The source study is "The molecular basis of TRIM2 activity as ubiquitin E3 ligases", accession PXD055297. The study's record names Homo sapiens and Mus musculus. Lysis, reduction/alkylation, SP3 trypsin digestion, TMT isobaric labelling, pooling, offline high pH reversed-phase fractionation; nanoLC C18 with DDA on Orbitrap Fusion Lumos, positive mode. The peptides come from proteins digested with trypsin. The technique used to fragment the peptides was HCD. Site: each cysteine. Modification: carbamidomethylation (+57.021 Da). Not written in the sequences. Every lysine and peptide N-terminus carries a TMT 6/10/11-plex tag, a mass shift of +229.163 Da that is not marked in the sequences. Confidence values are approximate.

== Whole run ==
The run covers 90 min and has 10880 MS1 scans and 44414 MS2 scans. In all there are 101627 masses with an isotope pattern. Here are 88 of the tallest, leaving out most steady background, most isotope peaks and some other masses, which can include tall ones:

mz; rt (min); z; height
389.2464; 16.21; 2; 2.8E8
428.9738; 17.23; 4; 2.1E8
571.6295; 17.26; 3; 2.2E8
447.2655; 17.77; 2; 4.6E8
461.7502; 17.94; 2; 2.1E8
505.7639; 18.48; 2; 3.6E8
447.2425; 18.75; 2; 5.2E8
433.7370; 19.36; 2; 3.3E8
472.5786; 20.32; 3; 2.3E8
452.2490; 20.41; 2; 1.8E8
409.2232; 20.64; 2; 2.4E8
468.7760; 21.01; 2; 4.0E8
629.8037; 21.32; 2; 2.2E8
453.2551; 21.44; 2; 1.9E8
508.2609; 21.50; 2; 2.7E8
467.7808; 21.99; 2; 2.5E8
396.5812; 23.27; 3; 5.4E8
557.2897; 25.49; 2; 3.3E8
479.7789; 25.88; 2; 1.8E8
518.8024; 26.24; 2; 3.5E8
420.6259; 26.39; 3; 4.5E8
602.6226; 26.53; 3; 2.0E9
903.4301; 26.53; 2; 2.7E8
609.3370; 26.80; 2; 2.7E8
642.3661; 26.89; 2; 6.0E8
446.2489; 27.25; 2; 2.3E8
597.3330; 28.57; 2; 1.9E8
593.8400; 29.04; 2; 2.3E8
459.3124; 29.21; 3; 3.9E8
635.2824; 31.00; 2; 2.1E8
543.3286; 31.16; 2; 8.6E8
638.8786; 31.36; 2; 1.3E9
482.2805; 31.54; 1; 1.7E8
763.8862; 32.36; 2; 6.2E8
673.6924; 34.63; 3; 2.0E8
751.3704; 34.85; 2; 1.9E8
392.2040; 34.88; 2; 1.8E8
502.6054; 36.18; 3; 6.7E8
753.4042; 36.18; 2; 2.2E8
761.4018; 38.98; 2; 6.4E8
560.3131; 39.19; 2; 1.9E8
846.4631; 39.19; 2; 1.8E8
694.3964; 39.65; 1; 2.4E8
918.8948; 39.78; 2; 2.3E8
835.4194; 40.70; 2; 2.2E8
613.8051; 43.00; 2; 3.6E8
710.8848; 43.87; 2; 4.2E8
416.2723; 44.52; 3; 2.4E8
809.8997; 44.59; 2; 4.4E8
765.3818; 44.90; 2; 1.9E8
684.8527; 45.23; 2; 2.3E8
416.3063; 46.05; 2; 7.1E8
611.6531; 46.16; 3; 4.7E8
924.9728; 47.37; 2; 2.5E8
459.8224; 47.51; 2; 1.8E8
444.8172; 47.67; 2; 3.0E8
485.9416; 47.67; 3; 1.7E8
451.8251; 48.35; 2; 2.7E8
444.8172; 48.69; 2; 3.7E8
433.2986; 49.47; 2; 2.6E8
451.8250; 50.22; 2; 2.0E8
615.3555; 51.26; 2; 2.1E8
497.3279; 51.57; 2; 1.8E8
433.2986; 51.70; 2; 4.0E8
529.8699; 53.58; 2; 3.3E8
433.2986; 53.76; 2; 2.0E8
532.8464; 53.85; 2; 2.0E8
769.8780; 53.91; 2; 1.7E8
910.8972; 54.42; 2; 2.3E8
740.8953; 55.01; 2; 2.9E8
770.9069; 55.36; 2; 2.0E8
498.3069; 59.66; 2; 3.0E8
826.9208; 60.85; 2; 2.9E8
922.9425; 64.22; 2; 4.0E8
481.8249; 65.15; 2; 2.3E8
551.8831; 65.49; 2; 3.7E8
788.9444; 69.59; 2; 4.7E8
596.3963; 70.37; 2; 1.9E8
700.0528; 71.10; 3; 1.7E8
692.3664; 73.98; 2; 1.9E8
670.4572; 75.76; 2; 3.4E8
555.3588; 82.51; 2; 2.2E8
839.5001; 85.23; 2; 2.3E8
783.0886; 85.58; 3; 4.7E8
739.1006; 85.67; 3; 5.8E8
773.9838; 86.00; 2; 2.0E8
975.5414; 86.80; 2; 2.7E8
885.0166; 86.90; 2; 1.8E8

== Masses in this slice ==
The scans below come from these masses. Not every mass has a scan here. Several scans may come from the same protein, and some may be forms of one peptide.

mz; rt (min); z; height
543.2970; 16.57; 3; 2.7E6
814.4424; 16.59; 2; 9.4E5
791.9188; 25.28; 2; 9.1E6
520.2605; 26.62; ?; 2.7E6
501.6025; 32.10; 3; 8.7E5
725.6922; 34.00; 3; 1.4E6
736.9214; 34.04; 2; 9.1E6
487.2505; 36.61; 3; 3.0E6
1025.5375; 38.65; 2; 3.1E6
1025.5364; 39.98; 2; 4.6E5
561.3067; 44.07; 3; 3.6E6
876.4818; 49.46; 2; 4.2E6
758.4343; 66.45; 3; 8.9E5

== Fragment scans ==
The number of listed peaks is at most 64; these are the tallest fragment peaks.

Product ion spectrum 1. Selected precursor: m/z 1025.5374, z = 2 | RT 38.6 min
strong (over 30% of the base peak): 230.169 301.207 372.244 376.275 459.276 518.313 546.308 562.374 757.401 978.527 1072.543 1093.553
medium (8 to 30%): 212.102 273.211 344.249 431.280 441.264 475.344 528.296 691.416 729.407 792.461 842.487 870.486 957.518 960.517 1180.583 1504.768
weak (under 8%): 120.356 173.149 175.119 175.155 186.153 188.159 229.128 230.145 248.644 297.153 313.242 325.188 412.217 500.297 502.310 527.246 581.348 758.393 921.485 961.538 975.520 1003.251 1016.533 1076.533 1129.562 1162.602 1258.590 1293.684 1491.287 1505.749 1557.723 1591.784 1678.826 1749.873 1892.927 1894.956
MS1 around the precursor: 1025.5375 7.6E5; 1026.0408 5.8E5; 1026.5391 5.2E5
Interpreted peaks: 376.275 y1+ +K, 475.344 y2+ +V, 562.374 y3+ +S, 691.416 y4+ +E, 792.461 y5+ +T, 978.527 y7+ +GE, 1093.553 y8+ +N[Deamidated], 1180.583 y9+ +S, 1504.768 y12+ +PNL, 1591.784 y13+ +S, 1678.826 y14+ +S, 1749.873 y15+ +A, 301.207 b1+ +A, 372.244 b2+ +A, 459.276 b3+ +S, 546.308 b4+ +S, 757.401 b6+ +PN, 870.486 b7+ +L, 957.518 b8+ +S, 1072.543 b9+ +N[Deamidated], 1129.562 b10+ +G, 960.517 y7-H2O+, 1076.533 y8-NH3+, 441.264 b3-H2O+, 528.296 b4-H2O+, 1557.723 b14-H2O+, 273.211 a1+, 344.249 a2+, 431.280 a3+, 518.313 a4+, 729.407 a6+, 842.487 a7+, 1016.533 p-H2O++, 212.102 internal PN, 325.188 internal PNL, 412.217 internal SPNL, 527.246 internal PNLSN[Deamidated], 230.169 cleaved tag
Assignment: AASSPNLSN[Deamidated]GETESVK [0.99]
Protein: non-specific serine/threonine protein kinase (Map4k4, A0A0A6YW53)

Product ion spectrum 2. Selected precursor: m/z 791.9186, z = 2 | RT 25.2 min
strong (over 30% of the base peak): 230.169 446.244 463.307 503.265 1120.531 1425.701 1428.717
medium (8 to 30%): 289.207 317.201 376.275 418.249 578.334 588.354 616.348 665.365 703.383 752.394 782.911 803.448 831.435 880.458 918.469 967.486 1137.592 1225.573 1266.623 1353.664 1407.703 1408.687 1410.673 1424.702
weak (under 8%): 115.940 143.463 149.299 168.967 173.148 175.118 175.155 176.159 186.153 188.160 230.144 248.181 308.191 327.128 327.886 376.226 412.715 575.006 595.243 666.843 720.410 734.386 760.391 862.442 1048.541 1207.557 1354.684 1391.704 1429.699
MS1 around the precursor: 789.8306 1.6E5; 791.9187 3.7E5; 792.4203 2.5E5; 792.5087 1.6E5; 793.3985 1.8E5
Interpreted peaks: 376.275 y1+ +K, 463.307 y2+ +S, 578.334 y3+ +D, 665.365 y4+ +S, 752.394 y5+ +S, 880.458 y6+ +Q, 967.486 y7+ +S, 1137.592 y9+ +GL, 1266.623 y10+ +E, 317.201 b1+ +S, 446.244 b2+ +E, 503.265 b3+ +G, 616.348 b4+ +L, 703.383 b5+ +S, 831.435 b6+ +Q, 918.469 b7+ +S, 1120.531 b9+ +SD, 1207.557 b10+ +S, 734.386 y5-H2O+, 862.442 y6-H2O+, 289.207 a1+, 418.249 a2+, 588.354 a4+, 803.448 a6+, 782.911 p-H2O++, 230.169 cleaved tag
Assignment: SEGLSQSSDSK [0.99]
Protein: non-specific serine/threonine protein kinase (Map4k4, A0A0A6YW53)

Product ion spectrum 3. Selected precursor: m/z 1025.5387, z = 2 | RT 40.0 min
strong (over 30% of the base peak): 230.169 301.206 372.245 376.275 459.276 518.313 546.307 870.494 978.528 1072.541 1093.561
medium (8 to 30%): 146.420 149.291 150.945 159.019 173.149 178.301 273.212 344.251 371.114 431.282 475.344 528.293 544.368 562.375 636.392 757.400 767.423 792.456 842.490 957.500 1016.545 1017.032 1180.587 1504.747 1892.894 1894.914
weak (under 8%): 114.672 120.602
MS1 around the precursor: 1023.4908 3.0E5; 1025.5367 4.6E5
The same precursor as scan 1. Shared peaks include that scan's b9+, y1+, y2+, y3+, y5+, y7+, y8+ and y9+.
Interpreted peaks: 376.275 y1+ +K, 475.344 y2+ +V, 562.375 y3+ +S, 792.456 y5+ +TE, 978.528 y7+ +GE, 1093.561 y8+ +N[Deamidated], 1180.587 y9+ +S, 301.206 b1+ +A, 372.245 b2+ +A, 459.276 b3+ +S, 546.307 b4+ +S, 757.400 b6+ +PN, 870.494 b7+ +L, 1072.541 b9+ +SN[Deamidated], 544.368 y3-H2O+, 528.293 b4-H2O+, 273.212 a1+, 344.251 a2+, 431.282 a3+, 518.313 a4+, 842.490 a7+, 1017.032 p-NH3++, 230.169 cleaved tag
Assignment: AASSPNLSN[Deamidated]GETESVK [0.99]
Protein: non-specific serine/threonine protein kinase (Map4k4, A0A0A6YW53)

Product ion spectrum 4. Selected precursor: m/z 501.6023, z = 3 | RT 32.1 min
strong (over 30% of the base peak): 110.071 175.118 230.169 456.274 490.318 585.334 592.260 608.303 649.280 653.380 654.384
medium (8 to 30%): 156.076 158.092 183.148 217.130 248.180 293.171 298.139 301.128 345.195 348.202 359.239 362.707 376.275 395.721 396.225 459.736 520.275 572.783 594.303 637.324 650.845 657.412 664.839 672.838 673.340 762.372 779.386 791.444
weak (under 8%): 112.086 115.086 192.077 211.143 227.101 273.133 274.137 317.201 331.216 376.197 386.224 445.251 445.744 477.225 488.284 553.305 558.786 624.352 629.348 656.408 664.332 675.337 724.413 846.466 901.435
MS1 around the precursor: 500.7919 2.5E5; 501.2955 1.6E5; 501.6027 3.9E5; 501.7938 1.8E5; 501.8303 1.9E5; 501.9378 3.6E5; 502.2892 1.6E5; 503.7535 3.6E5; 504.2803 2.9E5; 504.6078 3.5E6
Interpreted peaks: 175.118 y1+ +R, 359.239 y3+ +AI, 488.284 y4+ +E, 585.334 y5+ +P, 293.171 y5++, 456.274 y8++ +GLR, 317.201 b1+ +S, 477.225 b2+ +C, 592.260 b3+ +D, 649.280 b4+ +G, 762.372 b5+ +L, 459.736 b6++ +R, 572.783 b8++ +PE, 608.303 b9++ +A, 664.839 b10++ +I, 158.092 y1-NH3+, 724.413 y6-NH3+, 362.707 y6-NH3++, 901.435 b6-NH3+, 227.101 internal PE, 298.139 internal PEA, 112.086 imm(R-NH3), 230.169 cleaved tag
Assignment: SCDGLRPEAIR [0.99]
Protein: non-specific serine/threonine protein kinase (Map4k4, A0A0A6YW53)

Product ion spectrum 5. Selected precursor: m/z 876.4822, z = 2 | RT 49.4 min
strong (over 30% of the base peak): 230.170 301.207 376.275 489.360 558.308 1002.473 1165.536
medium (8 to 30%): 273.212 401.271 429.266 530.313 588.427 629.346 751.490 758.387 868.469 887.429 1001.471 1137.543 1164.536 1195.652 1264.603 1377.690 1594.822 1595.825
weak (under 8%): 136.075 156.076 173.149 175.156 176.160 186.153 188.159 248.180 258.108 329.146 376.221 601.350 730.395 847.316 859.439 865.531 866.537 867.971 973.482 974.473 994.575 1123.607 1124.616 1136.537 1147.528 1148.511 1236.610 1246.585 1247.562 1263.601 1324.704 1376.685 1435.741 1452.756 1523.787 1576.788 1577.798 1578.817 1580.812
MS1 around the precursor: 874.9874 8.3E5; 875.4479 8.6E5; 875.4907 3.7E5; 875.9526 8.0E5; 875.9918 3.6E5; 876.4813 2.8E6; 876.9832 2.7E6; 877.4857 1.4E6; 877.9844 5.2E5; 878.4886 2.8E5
Interpreted peaks: 376.275 y1+ +K, 489.360 y2+ +I, 588.427 y3+ +V, 751.490 y4+ +Y, 865.531 y5+ +N, 994.575 y6+ +E, 1123.607 y7+ +E, 301.207 b1+ +A, 429.266 b2+ +Q, 558.308 b3+ +E, 629.346 b4+ +A, 758.387 b5+ +E, 887.429 b6+ +E, 1001.471 b7+ +N, 1164.536 b8+ +Y, 1263.601 b9+ +V, 1376.685 b10+ +I, 1246.585 b9-NH3+, 273.212 a1+, 401.271 a2+, 530.313 a3+, 601.350 a4+, 730.395 a5+, 859.439 a6+, 973.482 a7+, 1136.537 a8+, 867.971 p-NH3++, 258.108 internal QE, 329.146 internal QEA, 376.221 internal YVI, 136.075 imm(Y), 230.170 cleaved tag, 1137.543 a8+ iso1
Assignment: AQEAEENYVIK [0.99]
Protein: Ecotropic viral integration site 5 like (Evi5l, H3BKQ3)

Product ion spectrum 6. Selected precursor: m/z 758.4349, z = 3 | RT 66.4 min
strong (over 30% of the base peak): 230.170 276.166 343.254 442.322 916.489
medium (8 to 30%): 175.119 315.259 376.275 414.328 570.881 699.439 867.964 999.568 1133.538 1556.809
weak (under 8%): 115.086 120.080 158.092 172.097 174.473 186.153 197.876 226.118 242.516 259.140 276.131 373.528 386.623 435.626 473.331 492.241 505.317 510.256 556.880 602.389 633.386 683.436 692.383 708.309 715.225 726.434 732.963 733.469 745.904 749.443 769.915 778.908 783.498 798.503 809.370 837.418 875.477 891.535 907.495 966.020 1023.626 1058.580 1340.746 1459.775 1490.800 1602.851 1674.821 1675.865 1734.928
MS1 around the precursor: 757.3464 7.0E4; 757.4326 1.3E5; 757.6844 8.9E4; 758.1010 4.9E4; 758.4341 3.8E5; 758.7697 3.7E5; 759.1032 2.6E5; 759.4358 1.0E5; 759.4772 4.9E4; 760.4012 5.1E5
Interpreted peaks: 175.119 y1+ +R, 276.166 y2+ +T, 492.241 y4+ +TD, 708.309 y6+ +SE, 809.370 y7+ +T, 1133.538 y10+ +PQV, 1490.800 y11+ +K, 745.904 y11++, 1734.928 y13+ +PF, 867.964 y13++, 916.489 y14++ +P, 966.020 y15++ +V, 343.254 b1+ +L, 442.322 b2+ +V, 783.498 b5+ +PPF, 570.881 b6++ +K, 683.436 b8++ +PQ, 891.535 b12++, 999.568 b14++ +TD, 158.092 y1-NH3+, 259.140 y2-NH3+, 315.259 a1+, 414.328 a2+, 226.118 internal PQ, 602.389 internal PFK, 699.439 internal PPFK, 120.080 imm(F), 230.170 cleaved tag
Assignment: LVPPFKPQVTSETDTR [0.99]
Protein: RAC-gamma serine/threonine-protein kinase (Akt3, Q9WUA6)

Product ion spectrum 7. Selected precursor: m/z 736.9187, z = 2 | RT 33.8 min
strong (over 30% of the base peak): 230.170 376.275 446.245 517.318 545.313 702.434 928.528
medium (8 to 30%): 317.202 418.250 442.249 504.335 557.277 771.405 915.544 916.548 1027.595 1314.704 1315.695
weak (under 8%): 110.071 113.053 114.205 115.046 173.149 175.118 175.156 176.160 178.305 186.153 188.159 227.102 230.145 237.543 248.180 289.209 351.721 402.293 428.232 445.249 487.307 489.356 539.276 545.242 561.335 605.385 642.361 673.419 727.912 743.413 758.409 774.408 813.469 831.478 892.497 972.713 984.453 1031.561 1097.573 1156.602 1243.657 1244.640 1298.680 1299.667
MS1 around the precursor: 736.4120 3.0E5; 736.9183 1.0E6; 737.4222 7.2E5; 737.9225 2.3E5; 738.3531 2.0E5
Interpreted peaks: 376.275 y1+ +K, 504.335 y2+ +Q, 605.385 y3+ +T, 702.434 y4+ +P, 351.721 y4++, 831.478 y5+ +E, 928.528 y6+ +P, 1027.595 y7+ +V, 317.202 b1+ +S, 446.245 b2+ +E, 545.313 b3+ +V, 642.361 b4+ +P, 771.405 b5+ +E, 1097.573 b8+ +PTQ, 487.307 y2-NH3+, 813.469 y5-H2O+, 428.232 b2-H2O+, 289.209 a1+, 418.250 a2+, 517.318 a3+, 743.413 a5+, 727.912 p-H2O++, 227.102 internal PE, 230.170 cleaved tag
Assignment: SEVPEPTQK [0.99]
Protein: non-specific serine/threonine protein kinase (Map4k4, A0A0A6YW53)

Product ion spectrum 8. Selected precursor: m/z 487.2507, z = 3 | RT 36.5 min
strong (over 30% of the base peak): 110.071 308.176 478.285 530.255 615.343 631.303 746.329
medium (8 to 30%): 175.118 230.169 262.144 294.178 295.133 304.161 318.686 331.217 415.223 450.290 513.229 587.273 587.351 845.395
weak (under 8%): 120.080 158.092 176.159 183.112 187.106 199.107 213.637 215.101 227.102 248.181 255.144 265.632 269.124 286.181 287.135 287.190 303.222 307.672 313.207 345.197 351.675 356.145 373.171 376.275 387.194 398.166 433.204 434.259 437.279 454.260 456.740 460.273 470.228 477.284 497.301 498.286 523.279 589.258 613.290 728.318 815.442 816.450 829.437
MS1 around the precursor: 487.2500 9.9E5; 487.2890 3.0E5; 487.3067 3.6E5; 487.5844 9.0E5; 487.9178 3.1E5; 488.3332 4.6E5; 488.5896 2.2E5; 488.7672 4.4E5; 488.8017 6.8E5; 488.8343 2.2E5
Interpreted peaks: 175.118 y1+ +R, 304.161 y2+ +E, 433.204 y3+ +E, 530.255 y4+ +P, 265.632 y4++, 631.303 y5+ +T, 746.329 y6+ +D, 845.395 y7+ +V, 331.217 b1+ +T, 478.285 b2+ +F, 615.343 b3+ +H, 308.176 b3++, 829.437 b5+ +VD, 415.223 b5++, 158.092 y1-NH3+, 287.135 y2-NH3+, 513.229 y4-NH3+, 613.290 y5-H2O+, 728.318 y6-H2O+, 460.273 b2-H2O+, 456.740 b6-H2O++, 303.222 a1+, 450.290 a2+, 587.351 a3+, 187.106 internal VD-CO, 199.107 internal TP, 215.101 internal VD, 227.102 internal PE, 356.145 internal PEE, 110.071 imm(H), 120.080 imm(F), 230.169 cleaved tag
Assignment: TFHVDTPEER [0.99]
Protein: RAC-gamma serine/threonine-protein kinase (Akt3, Q9WUA6)

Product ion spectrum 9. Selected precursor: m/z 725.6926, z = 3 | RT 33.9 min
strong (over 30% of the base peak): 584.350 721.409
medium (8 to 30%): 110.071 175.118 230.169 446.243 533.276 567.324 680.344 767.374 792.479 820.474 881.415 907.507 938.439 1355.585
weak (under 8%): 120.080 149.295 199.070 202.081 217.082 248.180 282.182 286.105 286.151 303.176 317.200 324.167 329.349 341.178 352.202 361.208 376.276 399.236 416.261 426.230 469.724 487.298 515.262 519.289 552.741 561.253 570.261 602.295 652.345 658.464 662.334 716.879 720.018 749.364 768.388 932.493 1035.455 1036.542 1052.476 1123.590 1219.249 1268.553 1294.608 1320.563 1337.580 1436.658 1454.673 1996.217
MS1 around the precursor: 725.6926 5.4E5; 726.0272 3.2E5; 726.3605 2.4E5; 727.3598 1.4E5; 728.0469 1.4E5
Interpreted peaks: 175.118 y1+ +R, 303.176 y2+ +Q, 416.261 y3+ +L, 487.298 y4+ +A, 584.350 y5+ +P, 721.409 y6+ +H, 361.208 y6++, 820.474 y7+ +V, 907.507 y8+ +S, 1036.542 y9+ +E, 1123.590 y10+ +S, 317.200 b1+ +S, 446.243 b2+ +E, 533.276 b3+ +S, 680.344 b4+ +F, 767.374 b5+ +S, 881.415 b6+ +N, 938.439 b7+ +G, 1052.476 b8+ +N, 1268.553 b10+ +SE, 1355.585 b11+ +S, 286.151 y2-NH3+, 399.236 y3-NH3+, 567.324 y5-NH3+, 515.262 b3-H2O+, 662.334 b4-H2O+, 749.364 b5-H2O+, 1035.455 b8-NH3+, 1337.580 b11-H2O+, 1436.658 b12-H2O+, 652.345 a4+, 720.018 p-NH3+++, 199.070 internal ES-H2O, 202.081 internal SN, 217.082 internal ES, 282.182 internal PAL, 324.167 internal SVH, 110.071 imm(H), 120.080 imm(F), 230.169 cleaved tag
Assignment: SESFSNGNSESVHPALQR [0.99]
Protein: non-specific serine/threonine protein kinase (Map4k4, A0A0A6YW53)

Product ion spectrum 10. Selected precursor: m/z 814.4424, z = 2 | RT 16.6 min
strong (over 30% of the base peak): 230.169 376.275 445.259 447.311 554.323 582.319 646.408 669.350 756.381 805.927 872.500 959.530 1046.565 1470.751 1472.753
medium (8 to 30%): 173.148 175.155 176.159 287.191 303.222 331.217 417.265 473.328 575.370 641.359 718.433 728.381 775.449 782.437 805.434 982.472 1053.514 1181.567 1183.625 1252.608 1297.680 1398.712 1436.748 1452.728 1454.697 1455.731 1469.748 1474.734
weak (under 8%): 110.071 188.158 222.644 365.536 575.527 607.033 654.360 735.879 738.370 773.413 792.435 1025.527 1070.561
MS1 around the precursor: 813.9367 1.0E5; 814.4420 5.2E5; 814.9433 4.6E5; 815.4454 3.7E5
Interpreted peaks: 376.275 y1+ +K, 447.311 y2+ +A, 575.370 y3+ +Q, 646.408 y4+ +A, 775.449 y5+ +E, 872.500 y6+ +P, 959.530 y7+ +S, 1046.565 y8+ +S, 1183.625 y9+ +H, 331.217 b1+ +T, 445.259 b2+ +N, 582.319 b3+ +H, 669.350 b4+ +S, 756.381 b5+ +S, 982.472 b7+ +PE, 1053.514 b8+ +A, 1181.567 b9+ +Q, 1252.608 b10+ +A, 738.370 b5-H2O+, 303.222 a1+, 417.265 a2+, 554.323 a3+, 641.359 a4+, 805.434 p-H2O++, 805.927 p-NH3++, 110.071 imm(H), 230.169 cleaved tag
Assignment: TNHSSPEAQAK [0.99]
Protein: non-specific serine/threonine protein kinase (Map4k4, A0A0A6YW53)

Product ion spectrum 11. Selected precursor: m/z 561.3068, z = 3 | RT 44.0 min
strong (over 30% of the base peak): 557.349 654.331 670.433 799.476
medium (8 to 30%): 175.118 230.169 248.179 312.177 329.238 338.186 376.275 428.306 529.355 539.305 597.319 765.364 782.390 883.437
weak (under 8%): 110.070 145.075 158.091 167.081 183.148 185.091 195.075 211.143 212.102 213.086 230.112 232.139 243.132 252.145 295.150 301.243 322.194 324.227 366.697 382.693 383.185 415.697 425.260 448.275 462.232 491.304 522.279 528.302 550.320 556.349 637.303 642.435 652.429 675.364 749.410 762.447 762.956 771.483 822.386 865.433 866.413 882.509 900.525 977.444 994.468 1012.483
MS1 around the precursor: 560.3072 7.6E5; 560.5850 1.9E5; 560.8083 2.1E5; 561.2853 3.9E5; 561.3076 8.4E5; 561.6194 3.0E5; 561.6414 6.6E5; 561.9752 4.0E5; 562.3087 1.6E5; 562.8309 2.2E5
Interpreted peaks: 175.118 y1+ +R, 312.177 y2+ +H, 425.260 y3+ +I, 539.305 y4+ +N, 654.331 y5+ +D, 782.390 y6+ +Q, 883.437 y7+ +T, 1012.483 y8+ +E, 329.238 b1+ +V, 428.306 b2+ +V, 557.349 b3+ +E, 670.433 b4+ +L, 799.476 b5+ +E, 900.525 b6+ +T, 158.091 y1-NH3+, 295.150 y2-NH3+, 522.279 y4-NH3+, 637.303 y5-NH3+, 765.364 y6-NH3+, 382.693 y6-H2O++, 383.185 y6-NH3++, 865.433 y7-H2O+, 866.413 y7-NH3+, 994.468 y8-H2O+, 652.429 b4-H2O+, 882.509 b6-H2O+, 301.243 a1+, 529.355 a3+, 642.435 a4+, 771.483 a5+, 212.102 internal TQ-H2O, 230.112 internal TQ, 243.132 internal EL, 110.070 imm(H), 230.169 cleaved tag
Assignment: VVELETQDNIHR [0.99]
Protein: Ecotropic viral integration site 5 like (Evi5l, H3BKQ3)

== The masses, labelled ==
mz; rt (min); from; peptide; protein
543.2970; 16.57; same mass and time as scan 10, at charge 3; TNHSSPEAQAK; Map4k4
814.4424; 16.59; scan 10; TNHSSPEAQAK; Map4k4
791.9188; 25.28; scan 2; SEGLSQSSDSK; Map4k4
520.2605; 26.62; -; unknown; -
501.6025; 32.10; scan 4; SCDGLRPEAIR; Map4k4
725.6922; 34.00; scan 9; SESFSNGNSESVHPALQR; Map4k4
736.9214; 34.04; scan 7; SEVPEPTQK; Map4k4
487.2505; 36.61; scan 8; TFHVDTPEER; Akt3
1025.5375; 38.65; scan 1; AASSPNLSN[Deamidated]GETESVK; Map4k4
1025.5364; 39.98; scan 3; AASSPNLSN[Deamidated]GETESVK; Map4k4
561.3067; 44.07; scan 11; VVELETQDNIHR; Evi5l
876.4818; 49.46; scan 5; AQEAEENYVIK; Evi5l
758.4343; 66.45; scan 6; LVPPFKPQVTSETDTR; Akt3

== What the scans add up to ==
- Scans 1, 2, 3, 4, 7, 9 and 10: 6 peptides of non-specific serine/threonine protein kinase (Map4k4, A0A0A6YW53). These scans cover residues 544-554, 568-585, 635-654, 847-862 and 931-941 of its 1288 residues.
- Scans 5 and 11: 2 peptides of Ecotropic viral integration site 5 like (Evi5l, H3BKQ3). These scans cover residues 417-427 and 594-605 of its 808 residues.
- Scans 6 and 8: 2 peptides of RAC-gamma serine/threonine-protein kinase (Akt3, Q9WUA6). These scans cover residues 86-95 and 418-433 of its 479 residues.